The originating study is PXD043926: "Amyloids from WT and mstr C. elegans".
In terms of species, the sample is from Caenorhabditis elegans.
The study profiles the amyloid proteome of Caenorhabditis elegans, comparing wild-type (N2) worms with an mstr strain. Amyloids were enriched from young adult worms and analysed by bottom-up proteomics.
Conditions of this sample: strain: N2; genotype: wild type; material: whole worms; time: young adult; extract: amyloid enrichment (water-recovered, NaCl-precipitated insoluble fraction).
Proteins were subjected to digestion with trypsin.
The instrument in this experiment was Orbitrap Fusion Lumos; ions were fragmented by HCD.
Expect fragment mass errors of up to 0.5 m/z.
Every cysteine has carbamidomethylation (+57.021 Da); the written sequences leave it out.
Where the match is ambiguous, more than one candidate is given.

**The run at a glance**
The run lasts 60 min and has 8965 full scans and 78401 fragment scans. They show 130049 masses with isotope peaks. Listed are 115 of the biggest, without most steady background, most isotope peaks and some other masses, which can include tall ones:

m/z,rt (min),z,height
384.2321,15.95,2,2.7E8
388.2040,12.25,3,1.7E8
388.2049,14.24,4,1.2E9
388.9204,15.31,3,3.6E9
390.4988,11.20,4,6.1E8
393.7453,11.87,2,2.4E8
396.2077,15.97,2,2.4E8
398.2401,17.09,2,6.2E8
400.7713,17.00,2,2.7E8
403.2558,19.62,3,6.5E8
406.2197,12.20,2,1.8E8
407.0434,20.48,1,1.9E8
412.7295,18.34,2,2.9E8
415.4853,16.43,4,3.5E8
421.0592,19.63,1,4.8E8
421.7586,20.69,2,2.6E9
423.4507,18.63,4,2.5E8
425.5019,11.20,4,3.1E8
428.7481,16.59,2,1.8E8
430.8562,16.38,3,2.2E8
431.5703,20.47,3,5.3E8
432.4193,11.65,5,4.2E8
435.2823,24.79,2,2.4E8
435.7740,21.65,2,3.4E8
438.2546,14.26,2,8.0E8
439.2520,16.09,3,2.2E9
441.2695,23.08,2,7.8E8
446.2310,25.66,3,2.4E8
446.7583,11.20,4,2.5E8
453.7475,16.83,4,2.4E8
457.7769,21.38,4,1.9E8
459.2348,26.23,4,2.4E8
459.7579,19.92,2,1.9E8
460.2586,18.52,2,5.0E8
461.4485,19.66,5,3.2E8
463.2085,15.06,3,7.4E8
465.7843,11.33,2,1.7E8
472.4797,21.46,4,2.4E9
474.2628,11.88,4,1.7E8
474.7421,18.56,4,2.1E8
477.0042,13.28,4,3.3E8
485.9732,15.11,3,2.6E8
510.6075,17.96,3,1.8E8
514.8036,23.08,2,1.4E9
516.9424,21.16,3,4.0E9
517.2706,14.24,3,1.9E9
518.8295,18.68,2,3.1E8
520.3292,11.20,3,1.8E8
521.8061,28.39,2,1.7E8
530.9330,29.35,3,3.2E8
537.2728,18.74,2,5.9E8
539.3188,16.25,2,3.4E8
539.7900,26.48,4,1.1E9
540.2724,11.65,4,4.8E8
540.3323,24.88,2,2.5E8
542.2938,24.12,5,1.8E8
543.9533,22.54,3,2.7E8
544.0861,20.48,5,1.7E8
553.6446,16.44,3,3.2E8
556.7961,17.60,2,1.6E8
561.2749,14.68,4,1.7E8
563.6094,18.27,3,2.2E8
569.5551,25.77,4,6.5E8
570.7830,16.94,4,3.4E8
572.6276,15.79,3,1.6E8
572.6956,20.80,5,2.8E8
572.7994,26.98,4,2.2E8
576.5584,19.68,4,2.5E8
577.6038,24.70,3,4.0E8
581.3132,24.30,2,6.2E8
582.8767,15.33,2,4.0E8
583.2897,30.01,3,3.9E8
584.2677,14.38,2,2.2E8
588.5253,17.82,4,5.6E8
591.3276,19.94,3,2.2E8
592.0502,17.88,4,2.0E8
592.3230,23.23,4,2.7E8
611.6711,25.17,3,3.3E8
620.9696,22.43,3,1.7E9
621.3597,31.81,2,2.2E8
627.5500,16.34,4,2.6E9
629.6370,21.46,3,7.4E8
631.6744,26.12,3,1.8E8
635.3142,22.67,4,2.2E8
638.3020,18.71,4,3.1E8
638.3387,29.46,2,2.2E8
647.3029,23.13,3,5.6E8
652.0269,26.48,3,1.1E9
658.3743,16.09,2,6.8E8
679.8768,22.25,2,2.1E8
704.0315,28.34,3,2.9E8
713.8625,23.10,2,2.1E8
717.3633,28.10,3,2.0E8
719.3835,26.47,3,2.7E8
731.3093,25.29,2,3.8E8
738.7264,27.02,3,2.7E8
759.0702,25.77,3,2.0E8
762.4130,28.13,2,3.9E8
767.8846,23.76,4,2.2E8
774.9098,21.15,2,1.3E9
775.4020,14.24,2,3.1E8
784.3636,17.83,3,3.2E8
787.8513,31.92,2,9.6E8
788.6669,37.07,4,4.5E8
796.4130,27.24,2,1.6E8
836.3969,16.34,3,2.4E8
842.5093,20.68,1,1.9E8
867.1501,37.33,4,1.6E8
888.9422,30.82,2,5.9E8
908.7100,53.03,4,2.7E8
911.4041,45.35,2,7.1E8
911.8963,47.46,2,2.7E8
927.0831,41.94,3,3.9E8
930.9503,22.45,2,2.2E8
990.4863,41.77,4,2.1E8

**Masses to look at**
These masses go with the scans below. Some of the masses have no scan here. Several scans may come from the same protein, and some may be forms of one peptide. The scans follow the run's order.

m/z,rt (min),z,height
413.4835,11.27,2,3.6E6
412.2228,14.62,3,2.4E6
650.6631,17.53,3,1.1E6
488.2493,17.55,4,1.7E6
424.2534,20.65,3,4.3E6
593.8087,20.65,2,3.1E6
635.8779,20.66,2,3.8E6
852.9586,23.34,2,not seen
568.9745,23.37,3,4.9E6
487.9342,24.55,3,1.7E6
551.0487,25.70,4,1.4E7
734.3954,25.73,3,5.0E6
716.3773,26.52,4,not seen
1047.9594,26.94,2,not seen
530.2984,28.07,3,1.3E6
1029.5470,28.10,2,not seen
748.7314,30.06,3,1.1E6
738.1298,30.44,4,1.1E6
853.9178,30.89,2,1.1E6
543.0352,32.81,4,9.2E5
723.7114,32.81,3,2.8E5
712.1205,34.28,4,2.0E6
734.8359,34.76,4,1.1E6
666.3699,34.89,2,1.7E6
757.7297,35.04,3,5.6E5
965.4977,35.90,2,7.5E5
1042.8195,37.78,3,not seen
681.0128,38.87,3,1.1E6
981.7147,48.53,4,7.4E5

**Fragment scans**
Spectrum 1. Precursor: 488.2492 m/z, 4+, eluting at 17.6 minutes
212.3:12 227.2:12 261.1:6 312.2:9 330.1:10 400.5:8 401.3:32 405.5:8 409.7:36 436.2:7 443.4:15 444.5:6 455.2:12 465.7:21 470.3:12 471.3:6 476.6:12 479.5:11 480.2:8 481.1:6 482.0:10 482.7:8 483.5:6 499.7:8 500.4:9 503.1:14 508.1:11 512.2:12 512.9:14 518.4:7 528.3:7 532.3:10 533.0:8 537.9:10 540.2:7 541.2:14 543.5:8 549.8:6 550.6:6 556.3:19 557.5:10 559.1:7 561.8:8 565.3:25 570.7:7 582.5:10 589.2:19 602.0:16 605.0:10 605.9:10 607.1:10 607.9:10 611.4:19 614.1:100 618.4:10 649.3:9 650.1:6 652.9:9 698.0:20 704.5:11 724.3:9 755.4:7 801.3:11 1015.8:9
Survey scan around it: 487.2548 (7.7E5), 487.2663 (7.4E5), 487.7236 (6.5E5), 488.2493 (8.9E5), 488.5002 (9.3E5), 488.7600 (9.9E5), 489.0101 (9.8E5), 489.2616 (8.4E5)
Proposed peptides:
  IIEEAPAPNMEHDTRVK - 99%
Protein: Methylcrotonoyl-CoA carboxylase subunit alpha, mitochondrial (mccc-1, O45430)
Interpreted peaks: 618.4 -> y5, 755.4 -> y6, 565.3 -> y9^2, 614.1 -> y10^2, 409.7 -> y10^3, 649.3 -> y11^2, 698.0 -> y12^2, 465.7 -> y12^3, 227.2 -> b2, 556.3 -> b5, 528.3 -> a5, 724.3 -> b7 or b13^2

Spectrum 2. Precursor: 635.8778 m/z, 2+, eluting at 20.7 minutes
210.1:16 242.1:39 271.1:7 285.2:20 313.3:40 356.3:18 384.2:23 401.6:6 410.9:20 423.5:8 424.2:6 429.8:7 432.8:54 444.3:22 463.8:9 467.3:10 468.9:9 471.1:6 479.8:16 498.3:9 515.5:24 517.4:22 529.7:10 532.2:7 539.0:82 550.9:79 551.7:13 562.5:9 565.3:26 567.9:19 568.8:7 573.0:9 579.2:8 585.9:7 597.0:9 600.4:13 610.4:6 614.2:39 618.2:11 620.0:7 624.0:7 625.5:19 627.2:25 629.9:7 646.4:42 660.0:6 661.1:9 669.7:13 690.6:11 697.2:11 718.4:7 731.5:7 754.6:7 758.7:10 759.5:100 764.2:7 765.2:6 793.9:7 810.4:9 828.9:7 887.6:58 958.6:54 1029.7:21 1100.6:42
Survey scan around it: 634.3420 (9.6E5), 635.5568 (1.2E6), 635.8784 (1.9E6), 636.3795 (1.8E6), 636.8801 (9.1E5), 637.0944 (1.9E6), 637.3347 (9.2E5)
Proposed peptides:
  AVAAAKLESALAR - 99%
Protein: Methylcrotonoyl-CoA carboxylase subunit alpha, mitochondrial (mccc-1, O45430)
Interpreted peaks: 517.4 -> y5, 646.4 -> y6, 759.5 -> y7, 887.6 -> y8, 444.3 -> y8^2, 958.6 -> y9, 479.8 -> y9^2, 1029.7 -> y10, 515.5 -> y10^2, 1100.6 -> y11, 550.9 -> y11^2, 600.4 -> y12^2, 242.1 -> b3, 313.3 -> b4, 384.2 -> b5, 625.5 -> b7, 754.6 -> b8, 285.2 -> a4, 356.3 -> a5, 627.2 -> precursor-H2O^2

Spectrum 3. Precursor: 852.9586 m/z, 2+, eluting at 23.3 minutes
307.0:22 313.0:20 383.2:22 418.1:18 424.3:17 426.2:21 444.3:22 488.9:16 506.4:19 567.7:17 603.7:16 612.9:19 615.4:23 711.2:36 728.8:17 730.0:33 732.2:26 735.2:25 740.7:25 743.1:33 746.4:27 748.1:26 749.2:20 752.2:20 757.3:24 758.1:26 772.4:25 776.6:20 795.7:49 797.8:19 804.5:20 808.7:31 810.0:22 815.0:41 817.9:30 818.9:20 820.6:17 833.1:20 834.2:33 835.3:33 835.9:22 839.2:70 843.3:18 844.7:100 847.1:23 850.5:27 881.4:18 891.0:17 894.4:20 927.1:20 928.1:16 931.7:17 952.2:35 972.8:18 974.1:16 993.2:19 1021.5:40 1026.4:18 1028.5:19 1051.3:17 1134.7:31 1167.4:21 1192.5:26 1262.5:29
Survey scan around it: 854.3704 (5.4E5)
Proposed peptides:
  DKSIKLWNTLAQCK - 85%
  none of these - 15%
Protein: Small ribosomal subunit protein RACK1 (rack-1, Q21215)
Interpreted peaks: 307.0 -> y2, 506.4 -> y4, 834.2 -> y7, 795.7 -> y13^2, 444.3 -> b4, 313.0 -> b3-H2O, 426.2 -> b4-H2O, 418.1 -> y3-NH3 or y7^2

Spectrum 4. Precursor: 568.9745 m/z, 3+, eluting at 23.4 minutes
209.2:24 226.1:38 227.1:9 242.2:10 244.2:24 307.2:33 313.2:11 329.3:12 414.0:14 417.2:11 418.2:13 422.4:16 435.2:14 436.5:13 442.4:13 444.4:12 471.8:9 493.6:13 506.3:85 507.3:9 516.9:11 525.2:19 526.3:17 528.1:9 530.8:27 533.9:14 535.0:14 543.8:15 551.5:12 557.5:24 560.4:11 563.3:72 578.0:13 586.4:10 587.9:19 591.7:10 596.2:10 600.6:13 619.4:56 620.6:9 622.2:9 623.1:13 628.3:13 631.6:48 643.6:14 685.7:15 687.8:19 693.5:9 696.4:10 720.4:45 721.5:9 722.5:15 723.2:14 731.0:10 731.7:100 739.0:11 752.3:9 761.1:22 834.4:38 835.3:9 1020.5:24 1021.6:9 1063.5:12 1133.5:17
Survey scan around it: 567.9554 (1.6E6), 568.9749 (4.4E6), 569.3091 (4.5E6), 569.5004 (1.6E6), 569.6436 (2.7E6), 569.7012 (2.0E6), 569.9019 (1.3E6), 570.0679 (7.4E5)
Same neutral mass as scan 3, at another charge and at about the same time. Shared peaks include scan 3's b4, y2, y4 and y7.
Proposed peptides:
  DKSIKLWNTLAQCK - 99%
Protein: Small ribosomal subunit protein RACK1 (rack-1, Q21215)
Interpreted peaks: 307.2 -> y2, 435.2 -> y3, 506.3 -> y4, 619.4 -> y5, 720.4 -> y6, 834.4 -> y7, 1020.5 -> y8, 1133.5 -> y9, 631.6 -> y10^2, 731.7 -> y12^2, 244.2 -> b2, 444.4 -> b4, 436.5 -> b7^2, 493.6 -> b8^2, 543.8 -> b9^2, 600.6 -> b10^2, 226.1 -> b2-H2O, 313.2 -> b3-H2O, 535.0 -> b9-H2O^2, 418.2 -> y3-NH3 or y7^2, 563.3 -> precursor-H2O^3, 507.3 -> y4 isotope, 620.6 -> y5 isotope, 721.5 -> y6 isotope, 835.3 -> y7 isotope, 1021.6 -> y8 isotope

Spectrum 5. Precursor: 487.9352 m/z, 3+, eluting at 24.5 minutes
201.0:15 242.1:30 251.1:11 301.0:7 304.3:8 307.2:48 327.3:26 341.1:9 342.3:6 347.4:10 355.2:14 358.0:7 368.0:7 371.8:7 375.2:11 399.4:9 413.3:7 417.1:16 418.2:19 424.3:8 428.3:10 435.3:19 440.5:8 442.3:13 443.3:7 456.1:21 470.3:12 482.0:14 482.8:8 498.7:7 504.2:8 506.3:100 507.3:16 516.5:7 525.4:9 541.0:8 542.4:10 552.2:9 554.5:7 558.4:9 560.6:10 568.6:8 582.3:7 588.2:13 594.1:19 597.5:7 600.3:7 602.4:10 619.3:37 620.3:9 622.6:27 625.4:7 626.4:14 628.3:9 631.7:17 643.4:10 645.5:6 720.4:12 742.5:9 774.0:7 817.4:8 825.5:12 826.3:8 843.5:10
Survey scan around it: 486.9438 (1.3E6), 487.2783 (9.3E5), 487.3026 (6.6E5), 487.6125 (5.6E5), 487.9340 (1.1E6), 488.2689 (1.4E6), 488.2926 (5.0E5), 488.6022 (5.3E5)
Relative to scan 4, the neutral mass is about 243.12 Da lighter. Shared peaks include that scan's y2, y3, y4, y5, y6 and y10^2. Shifted by that mass, divided by the ion's charge: scan 4's b8^2 to 371.8 (b6^2 here).
Proposed peptides:
  SIKLWNTLAQCK - 99%
Protein: Small ribosomal subunit protein RACK1 (rack-1, Q21215)
Interpreted peaks: 307.2 -> y2, 435.3 -> y3, 506.3 -> y4, 619.3 -> y5, 720.4 -> y6, 631.7 -> y10^2, 442.3 -> b4, 628.3 -> b5, 742.5 -> b6, 371.8 -> b6^2, 843.5 -> b7, 817.4 -> y7-NH3, 424.3 -> b4-H2O, 825.5 -> b7-H2O, 413.3 -> b7-H2O^2, 418.2 -> y3-NH3 or y7^2, 482.0 -> precursor-H2O^3, 507.3 -> y4 isotope, 620.3 -> y5 isotope, 826.3 -> b7-H2O isotope

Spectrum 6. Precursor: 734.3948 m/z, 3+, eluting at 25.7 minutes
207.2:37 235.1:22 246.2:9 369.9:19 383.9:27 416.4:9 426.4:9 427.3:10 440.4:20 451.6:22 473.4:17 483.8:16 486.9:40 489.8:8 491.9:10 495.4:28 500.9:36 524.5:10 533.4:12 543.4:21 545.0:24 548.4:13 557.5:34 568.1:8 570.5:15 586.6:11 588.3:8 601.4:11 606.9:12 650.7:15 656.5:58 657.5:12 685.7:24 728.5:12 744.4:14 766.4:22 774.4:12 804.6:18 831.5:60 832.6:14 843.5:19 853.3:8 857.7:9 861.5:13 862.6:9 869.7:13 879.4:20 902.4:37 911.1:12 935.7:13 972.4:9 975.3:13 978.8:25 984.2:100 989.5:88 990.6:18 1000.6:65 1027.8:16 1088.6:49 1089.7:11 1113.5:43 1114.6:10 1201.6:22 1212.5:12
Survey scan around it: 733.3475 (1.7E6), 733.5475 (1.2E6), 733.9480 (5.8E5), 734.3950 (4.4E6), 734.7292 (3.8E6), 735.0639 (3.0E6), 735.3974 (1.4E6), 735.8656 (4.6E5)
Proposed peptides:
  FSPSNRDPVIVSAGWDKVVK - 99%
Protein: Small ribosomal subunit protein RACK1 (rack-1, Q21215)
Interpreted peaks: 246.2 -> y2, 473.4 -> y4, 588.3 -> y5, 774.4 -> y6, 831.5 -> y7, 416.4 -> y7^2, 902.4 -> y8, 989.5 -> y9, 495.4 -> y9^2, 1088.6 -> y10, 545.0 -> y10^2, 1201.6 -> y11, 601.4 -> y11^2, 935.7 -> y17^2, 984.2 -> y18^2, 656.5 -> y18^3, 235.1 -> b2, 1000.6 -> b9, 500.9 -> b9^2, 1113.5 -> b10, 557.5 -> b10^2, 1212.5 -> b11, 606.9 -> b11^2, 978.8 -> b18^2, 548.4 -> b10-H2O^2, 207.2 -> a2, 972.4 -> a9 or y9-NH3, 1027.8 -> y19^2 or b19^2, 728.5 -> precursor-H2O^3, 832.6 -> y7 isotope, 990.6 -> y9 isotope, 1089.7 -> y10 isotope, 1114.6 -> b10 isotope

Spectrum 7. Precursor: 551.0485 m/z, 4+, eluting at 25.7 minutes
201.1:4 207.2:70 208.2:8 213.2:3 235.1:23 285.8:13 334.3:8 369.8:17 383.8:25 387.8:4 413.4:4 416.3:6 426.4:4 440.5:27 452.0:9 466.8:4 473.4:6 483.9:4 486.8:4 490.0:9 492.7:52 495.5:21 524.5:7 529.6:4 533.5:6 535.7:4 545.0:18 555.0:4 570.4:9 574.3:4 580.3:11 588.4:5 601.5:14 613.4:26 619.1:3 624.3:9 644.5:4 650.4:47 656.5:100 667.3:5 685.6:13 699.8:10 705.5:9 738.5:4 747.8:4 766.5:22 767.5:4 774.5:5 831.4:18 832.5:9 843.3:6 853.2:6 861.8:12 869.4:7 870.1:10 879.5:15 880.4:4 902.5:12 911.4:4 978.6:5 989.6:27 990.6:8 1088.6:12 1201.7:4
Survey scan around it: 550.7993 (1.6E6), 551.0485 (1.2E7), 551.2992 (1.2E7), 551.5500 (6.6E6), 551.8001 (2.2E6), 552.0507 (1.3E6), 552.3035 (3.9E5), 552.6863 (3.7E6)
Same neutral mass as scan 6, in a different charge state and at about the same time. Shared peaks include scan 6's y8, y9, y9^2, y10, y10^2, y11, y11^2 and y18^3.
Proposed peptides:
  FSPSNRDPVIVSAGWDKVVK - 99%
Protein: Small ribosomal subunit protein RACK1 (rack-1, Q21215)
Interpreted peaks: 473.4 -> y4, 588.4 -> y5, 774.5 -> y6, 387.8 -> y6^2, 831.4 -> y7, 416.3 -> y7^2, 902.5 -> y8, 452.0 -> y8^2, 989.6 -> y9, 495.5 -> y9^2, 1088.6 -> y10, 545.0 -> y10^2, 1201.7 -> y11, 601.5 -> y11^2, 699.8 -> y13^2, 624.3 -> y17^3, 656.5 -> y18^3, 235.1 -> b2, 650.4 -> b12^2, 978.6 -> b18^2, 570.4 -> y5-H2O, 705.5 -> b14-H2O^2, 207.2 -> a2, 832.5 -> y7 isotope, 990.6 -> y9 isotope

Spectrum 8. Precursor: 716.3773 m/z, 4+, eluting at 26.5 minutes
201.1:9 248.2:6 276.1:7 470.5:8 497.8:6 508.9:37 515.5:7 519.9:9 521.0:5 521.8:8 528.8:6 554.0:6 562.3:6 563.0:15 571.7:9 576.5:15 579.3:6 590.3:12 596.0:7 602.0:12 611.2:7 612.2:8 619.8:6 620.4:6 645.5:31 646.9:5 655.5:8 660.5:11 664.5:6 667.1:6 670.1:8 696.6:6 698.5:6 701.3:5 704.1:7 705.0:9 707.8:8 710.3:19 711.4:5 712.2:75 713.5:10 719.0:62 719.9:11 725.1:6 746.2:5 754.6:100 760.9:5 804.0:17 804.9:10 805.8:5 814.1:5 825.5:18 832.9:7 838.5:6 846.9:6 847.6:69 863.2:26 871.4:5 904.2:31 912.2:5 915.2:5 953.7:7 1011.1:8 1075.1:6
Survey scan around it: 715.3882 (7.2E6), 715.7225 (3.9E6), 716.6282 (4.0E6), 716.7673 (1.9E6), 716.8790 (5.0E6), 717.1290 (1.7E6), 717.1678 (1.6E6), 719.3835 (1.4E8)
Proposed peptides:
  QFISHTKDVLSVAFSADNRQIVSGSR - 99%
Protein: Small ribosomal subunit protein RACK1 (rack-1, Q21215)
Interpreted peaks: 508.9 -> y9^2, 602.0 -> y11^2, 645.5 -> y12^2, 719.0 -> y13^2, 754.6 -> y14^2, 804.0 -> y15^2, 847.6 -> y16^2, 904.2 -> y17^2, 953.7 -> y18^2, 1011.1 -> y19^2, 1075.1 -> y20^2, 863.2 -> y24^3, 276.1 -> b2, 528.8 -> b9^2, 705.0 -> b13-H2O^2, 248.2 -> a2, 825.5 -> y23^3 or b7-NH3, 712.2 -> precursor-H2O^4

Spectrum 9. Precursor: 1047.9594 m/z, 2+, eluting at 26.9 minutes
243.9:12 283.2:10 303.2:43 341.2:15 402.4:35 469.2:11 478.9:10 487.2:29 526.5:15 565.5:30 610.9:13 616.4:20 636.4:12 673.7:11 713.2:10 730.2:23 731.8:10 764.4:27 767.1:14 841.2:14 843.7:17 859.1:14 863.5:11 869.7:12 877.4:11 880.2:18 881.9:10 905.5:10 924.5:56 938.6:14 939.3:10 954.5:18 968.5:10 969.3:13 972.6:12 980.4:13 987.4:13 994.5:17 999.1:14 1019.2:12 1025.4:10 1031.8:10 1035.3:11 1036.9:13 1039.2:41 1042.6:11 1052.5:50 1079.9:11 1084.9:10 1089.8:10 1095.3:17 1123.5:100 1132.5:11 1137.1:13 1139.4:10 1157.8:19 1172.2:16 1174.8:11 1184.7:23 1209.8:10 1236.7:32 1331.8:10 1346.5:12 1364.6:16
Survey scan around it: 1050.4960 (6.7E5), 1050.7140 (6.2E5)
Proposed peptides:
  [Acetyl]-SGGNEEDQLAQCQAYVQR - 99%
Protein: cAMP-dependent protein kinase regulatory subunit (kin-2, P30625)
Interpreted peaks: 303.2 -> y2, 402.4 -> y3, 636.4 -> y5, 764.4 -> y6, 924.5 -> y7, 1052.5 -> y8, 1123.5 -> y9, 1236.7 -> y10, 1364.6 -> y11, 869.7 -> y14^2, 487.2 -> b5, 616.4 -> b6, 469.2 -> b5-H2O, 713.2 -> b7-H2O, 1025.4 -> b10-H2O, 1039.2 -> precursor-H2O^2

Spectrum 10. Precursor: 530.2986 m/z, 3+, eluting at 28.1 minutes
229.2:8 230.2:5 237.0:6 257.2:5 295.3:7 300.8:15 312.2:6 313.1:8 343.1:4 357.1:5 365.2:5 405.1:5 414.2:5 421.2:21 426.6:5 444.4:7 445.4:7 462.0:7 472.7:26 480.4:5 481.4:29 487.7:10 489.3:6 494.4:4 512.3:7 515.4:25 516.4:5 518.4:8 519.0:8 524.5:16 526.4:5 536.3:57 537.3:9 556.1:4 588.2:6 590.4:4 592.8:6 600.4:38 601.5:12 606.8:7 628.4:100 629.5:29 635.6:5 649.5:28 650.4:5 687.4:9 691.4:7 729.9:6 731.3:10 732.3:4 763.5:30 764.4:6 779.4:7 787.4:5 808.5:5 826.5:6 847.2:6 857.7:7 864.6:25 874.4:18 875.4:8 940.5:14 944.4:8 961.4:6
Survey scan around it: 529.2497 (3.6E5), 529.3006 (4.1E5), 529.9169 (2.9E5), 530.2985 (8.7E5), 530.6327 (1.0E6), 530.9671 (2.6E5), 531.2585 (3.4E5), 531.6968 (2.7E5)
Proposed peptides:
  TRISGLPTNIDFVR - 99%
Protein: Methylcrotonoyl-CoA carboxylase subunit alpha, mitochondrial (mccc-1, O45430)
Interpreted peaks: 421.2 -> y3, 536.3 -> y4, 649.5 -> y5, 763.5 -> y6, 864.6 -> y7, 481.4 -> y8^2, 515.4 -> b5, 628.4 -> b6, 826.5 -> b8, 940.5 -> b9, 600.4 -> a6, 518.4 -> y4-H2O or b10-H2O^2, 524.5 -> precursor-H2O^3, 516.4 -> b5 isotope, 537.3 -> y4 isotope, 629.5 -> b6 isotope, 650.4 -> y5 isotope, 764.4 -> y6 isotope

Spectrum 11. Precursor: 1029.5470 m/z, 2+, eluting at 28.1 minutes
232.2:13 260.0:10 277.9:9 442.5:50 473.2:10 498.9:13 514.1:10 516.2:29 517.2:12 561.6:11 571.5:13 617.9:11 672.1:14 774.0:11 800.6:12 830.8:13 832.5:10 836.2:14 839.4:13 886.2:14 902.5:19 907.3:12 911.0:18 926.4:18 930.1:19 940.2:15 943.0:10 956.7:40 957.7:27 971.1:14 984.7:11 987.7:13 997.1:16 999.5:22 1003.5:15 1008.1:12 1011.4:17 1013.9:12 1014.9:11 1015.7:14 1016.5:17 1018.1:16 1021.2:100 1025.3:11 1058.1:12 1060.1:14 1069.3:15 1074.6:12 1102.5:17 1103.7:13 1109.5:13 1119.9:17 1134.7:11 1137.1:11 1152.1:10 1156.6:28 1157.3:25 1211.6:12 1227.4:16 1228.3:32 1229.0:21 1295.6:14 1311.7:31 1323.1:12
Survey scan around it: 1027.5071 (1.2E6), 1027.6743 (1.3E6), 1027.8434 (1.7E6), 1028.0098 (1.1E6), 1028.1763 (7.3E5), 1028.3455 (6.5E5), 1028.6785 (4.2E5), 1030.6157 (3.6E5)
Proposed peptides:
  KSANDTTLATVASNLEPIGR - 90%
Protein: Guanine nucleotide-binding protein subunit beta-1 (gpb-1, P17343)
Interpreted peaks: 232.2 -> y2, 442.5 -> y4, 571.5 -> y5, 956.7 -> y9, 516.2 -> b5, 902.5 -> b9, 1003.5 -> b10, 1102.5 -> b11, 1156.6 -> y11 or b12-NH3, 517.2 -> b5 isotope, 957.7 -> y9 isotope

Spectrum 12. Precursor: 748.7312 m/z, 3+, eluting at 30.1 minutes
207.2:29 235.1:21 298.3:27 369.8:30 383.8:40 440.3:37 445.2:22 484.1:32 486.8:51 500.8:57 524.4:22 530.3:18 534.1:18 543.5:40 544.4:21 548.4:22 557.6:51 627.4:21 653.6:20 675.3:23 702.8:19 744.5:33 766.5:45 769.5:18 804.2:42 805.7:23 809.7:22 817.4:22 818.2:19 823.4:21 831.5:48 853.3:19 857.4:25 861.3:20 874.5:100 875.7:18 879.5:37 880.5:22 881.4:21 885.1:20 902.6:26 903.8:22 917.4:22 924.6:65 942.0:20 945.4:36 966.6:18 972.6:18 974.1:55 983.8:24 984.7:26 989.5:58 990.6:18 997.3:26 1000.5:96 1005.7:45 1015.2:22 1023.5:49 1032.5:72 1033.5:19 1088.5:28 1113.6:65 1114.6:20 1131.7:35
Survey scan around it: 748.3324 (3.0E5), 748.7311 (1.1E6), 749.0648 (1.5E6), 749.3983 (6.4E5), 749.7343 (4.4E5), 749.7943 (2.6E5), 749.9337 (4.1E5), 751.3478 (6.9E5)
Proposed peptides:
  FSPSNRDPVIVSAGWDK[Carbamyl]VVK - 40%
  none of these - 60%
Protein: Small ribosomal subunit protein RACK1 (rack-1, Q21215), if the peptide is right
Interpreted peaks: 817.4 -> y6, 874.5 -> y7, 945.4 -> y8, 1032.5 -> y9, 1131.7 -> y10, 1005.7 -> y18^2, 235.1 -> b2, 804.2 -> b7, 1000.5 -> b9, 500.8 -> b9^2, 1113.6 -> b10, 557.6 -> b10^2, 857.4 -> y7-NH3, 548.4 -> b10-H2O^2, 207.2 -> a2, 875.7 -> y7 isotope, 1033.5 -> y9 isotope, 1114.6 -> b10 isotope

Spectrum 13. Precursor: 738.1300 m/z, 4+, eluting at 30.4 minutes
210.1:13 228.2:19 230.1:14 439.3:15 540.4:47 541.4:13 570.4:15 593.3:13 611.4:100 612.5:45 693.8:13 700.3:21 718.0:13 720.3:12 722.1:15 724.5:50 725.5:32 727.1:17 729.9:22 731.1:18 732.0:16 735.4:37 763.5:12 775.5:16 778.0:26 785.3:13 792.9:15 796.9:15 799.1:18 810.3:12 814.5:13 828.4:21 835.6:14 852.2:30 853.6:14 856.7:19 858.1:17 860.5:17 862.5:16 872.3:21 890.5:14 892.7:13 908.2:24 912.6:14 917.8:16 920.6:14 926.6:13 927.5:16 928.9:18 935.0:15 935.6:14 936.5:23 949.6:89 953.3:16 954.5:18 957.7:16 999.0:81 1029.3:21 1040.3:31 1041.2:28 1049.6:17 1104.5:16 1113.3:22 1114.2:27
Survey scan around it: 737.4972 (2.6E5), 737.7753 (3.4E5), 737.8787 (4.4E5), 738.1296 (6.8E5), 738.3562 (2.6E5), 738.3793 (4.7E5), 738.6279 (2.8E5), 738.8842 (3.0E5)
Proposed peptides:
  VQEQMKLTGTLEGHTGWVTQIATYTR selected as M+1 - 75%
  VQEQ[Deamidated]MKLTGTLEGHTGWVTQIATYTR - 10%
  none of these - 15%
Deamidation and a 13C precursor both add about 1 Da.
Protein: Small ribosomal subunit protein RACK1 (rack-1, Q21215)
Interpreted peaks for the first candidate: 439.3 -> y3, 540.4 -> y4, 611.4 -> y5, 724.5 -> y6, 860.5 -> y15^2, 228.2 -> b2, 1113.3 -> b20^2, 935.6 -> y8-H2O, 936.5 -> y8-NH3, 1040.3 -> b19-H2O^2, 908.2 -> y24^3 or y16-H2O^2, 541.4 -> y4 isotope, 612.5 -> y5 isotope

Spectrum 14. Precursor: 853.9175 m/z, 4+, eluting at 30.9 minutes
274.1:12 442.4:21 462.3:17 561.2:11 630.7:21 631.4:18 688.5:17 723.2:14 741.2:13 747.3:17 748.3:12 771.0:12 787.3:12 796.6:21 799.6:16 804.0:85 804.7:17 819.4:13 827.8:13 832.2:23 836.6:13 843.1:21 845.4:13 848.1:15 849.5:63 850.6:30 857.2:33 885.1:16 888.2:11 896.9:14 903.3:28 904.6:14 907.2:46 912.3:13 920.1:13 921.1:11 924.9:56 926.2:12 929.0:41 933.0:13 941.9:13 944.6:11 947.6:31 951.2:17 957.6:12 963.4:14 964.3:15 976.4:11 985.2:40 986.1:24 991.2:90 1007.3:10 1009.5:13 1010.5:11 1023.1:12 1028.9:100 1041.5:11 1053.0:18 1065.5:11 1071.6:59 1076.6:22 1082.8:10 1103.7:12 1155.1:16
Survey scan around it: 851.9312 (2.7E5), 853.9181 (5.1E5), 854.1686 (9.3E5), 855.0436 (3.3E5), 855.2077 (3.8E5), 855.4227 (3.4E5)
Proposed peptides:
  SIKLWNTLAQCKYTITDDCHTDWVSTVR selected as M+1 - 98%
Protein: Small ribosomal subunit protein RACK1 (rack-1, Q21215)
Interpreted peaks: 274.1 -> y2, 462.3 -> y4, 561.2 -> y5, 747.3 -> y6, 963.4 -> y8, 903.3 -> y15^2, 985.2 -> y16^2, 857.2 -> y21^3, 929.0 -> y23^3, 991.2 -> y24^3, 1028.9 -> y25^3, 1071.6 -> y26^3, 442.4 -> b4, 804.0 -> b13^2, 1076.6 -> b18^2, 1009.5 -> b9-H2O, 849.5 -> precursor-H2O^4

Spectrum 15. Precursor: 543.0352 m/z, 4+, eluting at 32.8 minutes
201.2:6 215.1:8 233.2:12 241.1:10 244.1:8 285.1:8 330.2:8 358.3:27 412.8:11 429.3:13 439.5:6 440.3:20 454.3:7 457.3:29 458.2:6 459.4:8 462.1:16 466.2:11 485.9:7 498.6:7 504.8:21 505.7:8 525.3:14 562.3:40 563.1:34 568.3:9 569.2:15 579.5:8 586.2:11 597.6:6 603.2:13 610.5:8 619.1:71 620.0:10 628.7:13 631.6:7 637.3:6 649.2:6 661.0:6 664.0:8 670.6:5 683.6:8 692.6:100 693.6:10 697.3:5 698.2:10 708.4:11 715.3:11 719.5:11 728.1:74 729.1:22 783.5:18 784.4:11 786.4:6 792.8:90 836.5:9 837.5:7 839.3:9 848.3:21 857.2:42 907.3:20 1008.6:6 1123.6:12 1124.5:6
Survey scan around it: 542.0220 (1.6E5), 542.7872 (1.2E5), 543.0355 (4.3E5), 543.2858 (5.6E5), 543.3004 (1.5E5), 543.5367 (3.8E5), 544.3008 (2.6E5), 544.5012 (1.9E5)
Proposed peptides:
  TAANVEEAFIDTAKEIYRK - 99%
Protein: Ras-related protein Rab-2 (unc-108, A0A2C9C2Y0)
Interpreted peaks: 466.2 -> y3, 579.5 -> y4, 708.4 -> y5, 836.5 -> y6, 454.3 -> y7^2, 1008.6 -> y8, 504.8 -> y8^2, 1123.6 -> y9, 562.3 -> y9^2, 619.1 -> y10^2, 692.6 -> y11^2, 462.1 -> y11^3, 728.1 -> y12^2, 485.9 -> y12^3, 792.8 -> y13^2, 857.2 -> y14^2, 244.1 -> b3, 457.3 -> b5, 586.2 -> b6, 715.3 -> b7, 786.4 -> b8, 783.5 -> y13-H2O^2, 440.3 -> b5-NH3, 568.3 -> b6-H2O, 569.2 -> b6-NH3, 697.3 -> b7-H2O, 698.2 -> b7-NH3, 330.2 -> a4, 429.3 -> a5, 358.3 -> b4 or b7^2, 1124.5 -> y9 isotope

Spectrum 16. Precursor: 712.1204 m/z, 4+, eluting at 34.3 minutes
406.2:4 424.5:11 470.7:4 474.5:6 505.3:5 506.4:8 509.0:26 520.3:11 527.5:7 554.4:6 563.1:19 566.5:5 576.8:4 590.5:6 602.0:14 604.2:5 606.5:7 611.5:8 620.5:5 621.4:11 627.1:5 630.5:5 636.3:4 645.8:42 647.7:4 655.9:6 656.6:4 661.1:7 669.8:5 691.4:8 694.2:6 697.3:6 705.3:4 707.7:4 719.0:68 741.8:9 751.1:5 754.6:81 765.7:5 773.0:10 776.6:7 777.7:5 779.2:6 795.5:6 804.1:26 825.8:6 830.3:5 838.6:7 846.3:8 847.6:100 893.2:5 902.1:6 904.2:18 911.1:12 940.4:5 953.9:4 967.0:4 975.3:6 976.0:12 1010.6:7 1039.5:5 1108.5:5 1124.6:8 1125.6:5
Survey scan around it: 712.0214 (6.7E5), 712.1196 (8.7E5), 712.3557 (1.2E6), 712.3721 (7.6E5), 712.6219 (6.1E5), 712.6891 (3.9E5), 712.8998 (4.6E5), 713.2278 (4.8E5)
Relative to scan 8, the neutral mass is about 17.03 Da lighter. The peaks in common include that scan's y9^2, y11^2, y12^2, y13^2, y14^2, y15^2, y16^2 and y17^2. Shifted by that mass, divided by the ion's charge: scan 8's b9^2 to 520.3.
Proposed peptides:
  [Gln->pyro-Glu]-QFISHTKDVLSVAFSADNRQIVSGSR - 99%
Protein: Small ribosomal subunit protein RACK1 (rack-1, Q21215)
Interpreted peaks: 406.2 -> y4, 505.3 -> y5, 509.0 -> y9^2, 602.0 -> y11^2, 645.8 -> y12^2, 719.0 -> y13^2, 754.6 -> y14^2, 804.1 -> y15^2, 847.6 -> y16^2, 904.2 -> y17^2, 697.3 -> b6, 940.4 -> b8, 1039.5 -> b9, 520.3 -> b9^2

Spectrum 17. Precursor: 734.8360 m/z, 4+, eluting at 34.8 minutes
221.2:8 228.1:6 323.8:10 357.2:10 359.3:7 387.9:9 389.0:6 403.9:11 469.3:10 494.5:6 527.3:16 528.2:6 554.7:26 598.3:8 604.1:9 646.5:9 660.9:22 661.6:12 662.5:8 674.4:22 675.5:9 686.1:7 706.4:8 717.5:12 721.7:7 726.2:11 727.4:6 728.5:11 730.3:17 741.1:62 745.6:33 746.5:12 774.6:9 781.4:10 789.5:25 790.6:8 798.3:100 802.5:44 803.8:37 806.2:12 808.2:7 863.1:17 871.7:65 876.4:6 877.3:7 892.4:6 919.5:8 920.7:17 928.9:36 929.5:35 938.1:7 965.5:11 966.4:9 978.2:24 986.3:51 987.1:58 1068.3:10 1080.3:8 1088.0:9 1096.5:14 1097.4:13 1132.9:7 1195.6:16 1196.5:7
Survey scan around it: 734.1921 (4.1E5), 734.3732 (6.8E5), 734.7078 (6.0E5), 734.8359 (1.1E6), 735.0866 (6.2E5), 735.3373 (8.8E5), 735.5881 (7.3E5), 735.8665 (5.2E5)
Proposed peptides:
  SGRLLFAGYDDFNCNVWDSMRQER - 99%
Protein: Guanine nucleotide-binding protein subunit beta-1 (gpb-1, P17343)
Interpreted peaks: 806.2 -> y6, 403.9 -> y6^2, 604.1 -> y9^2, 660.9 -> y10^2, 741.1 -> y11^2, 798.3 -> y12^2, 871.7 -> y13^2, 928.9 -> y14^2, 986.3 -> y15^2, 1068.3 -> y16^2, 1096.5 -> y17^2, 527.3 -> b5, 674.4 -> b6, 745.6 -> b7, 802.5 -> b8, 965.5 -> b9, 1195.6 -> b11, 598.3 -> b11^2, 646.5 -> a6, 717.5 -> a7, 730.3 -> precursor-H2O^4, 528.2 -> b5 isotope, 675.5 -> b6 isotope, 746.5 -> b7 isotope, 1196.5 -> b11 isotope

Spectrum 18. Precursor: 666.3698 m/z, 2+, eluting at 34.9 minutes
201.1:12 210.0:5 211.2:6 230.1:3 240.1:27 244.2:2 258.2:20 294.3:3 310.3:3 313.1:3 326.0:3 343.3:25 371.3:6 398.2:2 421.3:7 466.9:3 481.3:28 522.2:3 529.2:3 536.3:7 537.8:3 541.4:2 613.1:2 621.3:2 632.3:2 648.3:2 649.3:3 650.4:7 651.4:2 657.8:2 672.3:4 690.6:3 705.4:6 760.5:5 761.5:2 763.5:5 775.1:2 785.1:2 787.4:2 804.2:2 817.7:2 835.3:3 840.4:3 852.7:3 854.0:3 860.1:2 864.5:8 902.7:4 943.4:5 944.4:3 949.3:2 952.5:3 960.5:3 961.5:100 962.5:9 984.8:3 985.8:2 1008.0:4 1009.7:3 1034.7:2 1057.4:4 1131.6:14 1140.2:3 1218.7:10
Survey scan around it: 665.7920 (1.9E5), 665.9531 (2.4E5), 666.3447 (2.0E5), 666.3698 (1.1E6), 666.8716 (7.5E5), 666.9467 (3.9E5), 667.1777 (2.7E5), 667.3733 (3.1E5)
Compared with scan 10, the neutral mass is about 257.15 Da lighter. Shared peaks include that scan's y3, y4, y5, y6, y7 and y8^2. Shifted by that mass: that scan's b5 to 258.2 (b3 here), b6 to 371.3 (b4 here).
Proposed peptides:
  ISGLPTNIDFVR - 99%
Protein: Methylcrotonoyl-CoA carboxylase subunit alpha, mitochondrial (mccc-1, O45430)
Interpreted peaks: 421.3 -> y3, 536.3 -> y4, 649.3 -> y5, 763.5 -> y6, 864.5 -> y7, 961.5 -> y8, 481.3 -> y8^2, 537.8 -> y9^2, 1131.6 -> y10, 1218.7 -> y11, 201.1 -> b2, 258.2 -> b3, 371.3 -> b4, 632.3 -> y5-NH3, 943.4 -> y8-H2O, 240.1 -> b3-H2O, 230.1 -> a3, 343.3 -> a4, 962.5 -> y8 isotope

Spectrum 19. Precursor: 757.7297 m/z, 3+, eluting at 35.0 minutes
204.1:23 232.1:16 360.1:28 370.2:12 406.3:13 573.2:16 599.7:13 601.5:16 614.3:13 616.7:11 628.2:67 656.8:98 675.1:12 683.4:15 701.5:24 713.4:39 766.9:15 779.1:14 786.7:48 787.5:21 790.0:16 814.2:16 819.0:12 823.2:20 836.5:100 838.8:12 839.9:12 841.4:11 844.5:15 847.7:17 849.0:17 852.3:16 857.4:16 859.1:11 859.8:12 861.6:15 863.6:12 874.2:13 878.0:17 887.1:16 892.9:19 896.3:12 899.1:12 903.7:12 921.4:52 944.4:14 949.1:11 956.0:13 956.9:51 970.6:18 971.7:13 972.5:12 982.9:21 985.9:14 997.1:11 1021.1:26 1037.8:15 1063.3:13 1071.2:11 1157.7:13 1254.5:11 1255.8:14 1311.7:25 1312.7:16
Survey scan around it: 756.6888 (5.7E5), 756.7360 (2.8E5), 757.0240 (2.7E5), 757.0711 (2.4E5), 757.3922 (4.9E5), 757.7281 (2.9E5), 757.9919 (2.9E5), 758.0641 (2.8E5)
Proposed peptides:
  CAQAGLVFIGPPAQAIRDMGAK - 99%
Protein: Methylcrotonoyl-CoA carboxylase subunit alpha, mitochondrial (mccc-1, O45430)
Interpreted peaks: 406.3 -> y4, 861.6 -> y8, 1157.7 -> y11, 1254.5 -> y12, 628.2 -> y12^2, 1311.7 -> y13, 656.8 -> y13^2, 786.7 -> y15^2, 892.9 -> y17^2, 921.4 -> y18^2, 956.9 -> y19^2, 1021.1 -> y20^2, 232.1 -> b2, 360.1 -> b3, 601.5 -> b6, 1063.3 -> b21^2, 844.5 -> y8-NH3, 683.4 -> b7-NH3, 1312.7 -> y13 isotope

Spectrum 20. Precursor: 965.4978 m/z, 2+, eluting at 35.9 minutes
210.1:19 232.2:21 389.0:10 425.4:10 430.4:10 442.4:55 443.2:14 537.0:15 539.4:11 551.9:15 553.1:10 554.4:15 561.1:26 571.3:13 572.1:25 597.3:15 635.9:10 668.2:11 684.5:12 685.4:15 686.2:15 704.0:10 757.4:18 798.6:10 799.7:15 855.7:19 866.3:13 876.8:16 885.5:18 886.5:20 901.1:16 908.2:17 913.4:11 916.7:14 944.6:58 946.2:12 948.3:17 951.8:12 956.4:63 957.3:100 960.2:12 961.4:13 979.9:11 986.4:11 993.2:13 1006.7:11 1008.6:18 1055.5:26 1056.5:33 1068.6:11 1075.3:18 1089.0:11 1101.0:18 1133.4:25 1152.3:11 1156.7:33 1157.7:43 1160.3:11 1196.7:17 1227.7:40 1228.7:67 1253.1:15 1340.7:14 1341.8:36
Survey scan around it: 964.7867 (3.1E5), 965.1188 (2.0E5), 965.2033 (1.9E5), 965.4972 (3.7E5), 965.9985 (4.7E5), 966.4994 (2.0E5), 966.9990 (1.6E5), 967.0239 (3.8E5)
Against scan 11, the neutral mass is about 128.10 Da lighter. Recurring here: that scan's y2, y4 and y5.
Proposed peptides:
  SANDTTLATVASNLEPIGR - 99%
Protein: Guanine nucleotide-binding protein subunit beta-1 (gpb-1, P17343)
Interpreted peaks: 232.2 -> y2, 442.4 -> y4, 571.3 -> y5, 684.5 -> y6, 798.6 -> y7, 885.5 -> y8, 1055.5 -> y10, 1156.7 -> y11, 1227.7 -> y12, 1340.7 -> y13, 886.5 -> y17^2, 685.4 -> b7-H2O, 757.4 -> b8-NH3, 957.3 -> precursor-NH3^2, 443.2 -> y4 isotope

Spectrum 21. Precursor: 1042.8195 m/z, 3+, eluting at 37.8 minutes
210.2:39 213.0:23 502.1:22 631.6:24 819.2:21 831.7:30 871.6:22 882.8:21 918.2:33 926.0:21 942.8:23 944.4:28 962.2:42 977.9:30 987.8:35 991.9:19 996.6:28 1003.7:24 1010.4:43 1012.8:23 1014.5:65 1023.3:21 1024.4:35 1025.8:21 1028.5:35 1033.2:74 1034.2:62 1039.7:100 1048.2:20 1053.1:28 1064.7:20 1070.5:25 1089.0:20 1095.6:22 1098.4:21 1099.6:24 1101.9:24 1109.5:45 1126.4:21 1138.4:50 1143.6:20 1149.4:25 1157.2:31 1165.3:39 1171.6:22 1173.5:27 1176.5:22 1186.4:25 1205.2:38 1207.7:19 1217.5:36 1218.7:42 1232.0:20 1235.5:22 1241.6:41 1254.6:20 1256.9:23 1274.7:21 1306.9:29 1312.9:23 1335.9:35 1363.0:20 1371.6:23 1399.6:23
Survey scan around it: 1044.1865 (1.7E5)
Proposed peptides: none found

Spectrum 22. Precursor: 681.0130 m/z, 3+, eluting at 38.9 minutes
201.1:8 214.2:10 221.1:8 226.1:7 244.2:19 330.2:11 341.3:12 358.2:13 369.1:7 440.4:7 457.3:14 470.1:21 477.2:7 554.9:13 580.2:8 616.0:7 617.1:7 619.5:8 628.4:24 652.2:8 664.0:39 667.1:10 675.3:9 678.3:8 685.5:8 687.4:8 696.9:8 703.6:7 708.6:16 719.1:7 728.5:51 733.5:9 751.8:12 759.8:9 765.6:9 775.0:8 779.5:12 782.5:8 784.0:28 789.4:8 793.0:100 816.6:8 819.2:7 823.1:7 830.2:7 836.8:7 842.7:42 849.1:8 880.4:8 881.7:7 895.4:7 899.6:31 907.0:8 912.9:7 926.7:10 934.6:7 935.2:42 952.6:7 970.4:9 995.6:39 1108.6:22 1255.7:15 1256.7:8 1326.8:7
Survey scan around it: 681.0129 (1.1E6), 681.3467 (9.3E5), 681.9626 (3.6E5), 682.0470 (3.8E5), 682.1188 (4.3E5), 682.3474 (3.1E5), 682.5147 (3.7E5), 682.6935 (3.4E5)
Relative to scan 15, this peptide measures about 128.09 Da lighter. Recurring here: that scan's b3 and b5. Shifted by that mass, divided by the ion's charge: that scan's y5 to 580.2 (y4 here), y6 to 708.6 (y5 here), y8 to 880.4 (y7 here), y9 to 995.6 (y8 here), y10^2 to 554.9 (y9^2 here).
Proposed peptides:
  TAANVEEAFIDTAKEIYR - 99%
Protein: Ras-related protein Rab-2 (unc-108, A0A2C9C2Y0)
Interpreted peaks: 580.2 -> y4, 708.6 -> y5, 779.5 -> y6, 880.4 -> y7, 995.6 -> y8, 1108.6 -> y9, 554.9 -> y9^2, 1255.7 -> y10, 628.4 -> y10^2, 1326.8 -> y11, 664.0 -> y11^2, 728.5 -> y12^2, 793.0 -> y13^2, 842.7 -> y14^2, 899.6 -> y15^2, 935.2 -> y16^2, 970.4 -> y17^2, 244.2 -> b3, 358.2 -> b4, 457.3 -> b5, 619.5 -> y10-H2O^2, 784.0 -> y13-H2O^2, 341.3 -> b4-NH3, 687.4 -> a7, 675.3 -> precursor-H2O^3, 1256.7 -> y10 isotope

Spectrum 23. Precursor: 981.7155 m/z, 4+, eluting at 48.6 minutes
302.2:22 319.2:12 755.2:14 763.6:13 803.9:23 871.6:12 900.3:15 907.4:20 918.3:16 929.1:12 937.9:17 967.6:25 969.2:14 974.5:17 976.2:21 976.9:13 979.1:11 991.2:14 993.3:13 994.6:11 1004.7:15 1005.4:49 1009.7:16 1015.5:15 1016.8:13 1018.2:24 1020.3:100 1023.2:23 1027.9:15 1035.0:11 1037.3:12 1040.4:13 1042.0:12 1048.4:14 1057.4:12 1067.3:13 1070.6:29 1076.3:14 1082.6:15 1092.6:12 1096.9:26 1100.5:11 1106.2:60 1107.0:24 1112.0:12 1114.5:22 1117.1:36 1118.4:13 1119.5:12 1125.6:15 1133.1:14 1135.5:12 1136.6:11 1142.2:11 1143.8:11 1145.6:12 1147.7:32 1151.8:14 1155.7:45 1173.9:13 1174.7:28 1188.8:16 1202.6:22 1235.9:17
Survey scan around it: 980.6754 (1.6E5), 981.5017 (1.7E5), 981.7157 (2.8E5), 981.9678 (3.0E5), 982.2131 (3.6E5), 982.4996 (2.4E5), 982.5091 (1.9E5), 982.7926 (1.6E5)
Proposed peptides:
  AGVLAGHDNRVSCLGVTEDGMAVCTGSWDSFLKIWN selected as M+1 - 85%
  none of these - 15%
Protein: Guanine nucleotide-binding protein subunit beta-1 (gpb-1, P17343)
Interpreted peaks: 319.2 -> y2, 907.4 -> y7, 803.9 -> b16^2, 1005.4 -> b20^2, 1070.6 -> b21^2, 1106.2 -> b22^2, 1155.7 -> b23^2, 1235.9 -> b24^2, 974.5 -> b10-NH3

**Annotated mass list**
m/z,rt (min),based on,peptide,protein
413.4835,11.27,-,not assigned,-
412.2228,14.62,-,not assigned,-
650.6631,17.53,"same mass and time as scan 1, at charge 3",IIEEAPAPNMEHDTRVK,mccc-1
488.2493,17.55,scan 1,IIEEAPAPNMEHDTRVK,mccc-1
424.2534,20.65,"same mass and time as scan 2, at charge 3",AVAAAKLESALAR,mccc-1
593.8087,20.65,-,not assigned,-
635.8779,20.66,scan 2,AVAAAKLESALAR,mccc-1
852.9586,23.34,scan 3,DKSIKLWNTLAQCK,rack-1
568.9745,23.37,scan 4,DKSIKLWNTLAQCK,rack-1
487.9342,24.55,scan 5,SIKLWNTLAQCK,rack-1
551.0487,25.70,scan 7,FSPSNRDPVIVSAGWDKVVK,rack-1
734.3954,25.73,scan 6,FSPSNRDPVIVSAGWDKVVK,rack-1
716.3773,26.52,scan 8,QFISHTKDVLSVAFSADNRQIVSGSR,rack-1
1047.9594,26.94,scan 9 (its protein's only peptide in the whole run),[Acetyl]-SGGNEEDQLAQCQAYVQR,kin-2 (rests on one peptide)
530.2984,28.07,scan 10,TRISGLPTNIDFVR,mccc-1
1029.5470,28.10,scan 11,KSANDTTLATVASNLEPIGR,gpb-1
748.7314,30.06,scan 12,FSPSNRDPVIVSAGWDK[Carbamyl]VVK (only a guess),"rack-1, if the peptide is right"
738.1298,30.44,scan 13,VQEQMKLTGTLEGHTGWVTQIATYTR selected as M+1 (uncertain),rack-1
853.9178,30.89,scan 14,SIKLWNTLAQCKYTITDDCHTDWVSTVR selected as M+1,rack-1
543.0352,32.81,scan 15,TAANVEEAFIDTAKEIYRK,unc-108
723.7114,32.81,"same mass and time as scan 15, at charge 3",TAANVEEAFIDTAKEIYRK,unc-108
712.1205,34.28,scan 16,[Gln->pyro-Glu]-QFISHTKDVLSVAFSADNRQIVSGSR,rack-1
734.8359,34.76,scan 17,SGRLLFAGYDDFNCNVWDSMRQER,gpb-1
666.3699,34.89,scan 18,ISGLPTNIDFVR,mccc-1
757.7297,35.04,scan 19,CAQAGLVFIGPPAQAIRDMGAK,mccc-1
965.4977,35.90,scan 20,SANDTTLATVASNLEPIGR,gpb-1
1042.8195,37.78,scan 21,not assigned,-
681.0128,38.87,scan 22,TAANVEEAFIDTAKEIYR,unc-108
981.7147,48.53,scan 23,AGVLAGHDNRVSCLGVTEDGMAVCTGSWDSFLKIWN selected as M+1,gpb-1

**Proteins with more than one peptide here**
- Scans 1, 2, 10, 18 and 19: 5 peptides of Methylcrotonoyl-CoA carboxylase subunit alpha, mitochondrial (mccc-1, O45430). These scans cover residues 112-133, 255-271 and 413-439 of its 671 residues.
- Scans 3, 4, 5, 6, 7, 8, 13, 14 and 16: 6 peptides of Small ribosomal subunit protein RACK1 (rack-1, Q21215). These scans cover residues 2-27 and 106-181 of its 325 residues. Scan 12 may belong here too.
- Scans 11, 17, 20 and 23: 4 peptides of Guanine nucleotide-binding protein subunit beta-1 (gpb-1, P17343). These scans cover residues 23-42 and 281-340 of its 340 residues.
- Scans 15 and 22: 2 peptides of Ras-related protein Rab-2 (unc-108, A0A2C9C2Y0). These scans cover residues 161-179 of its 223 residues.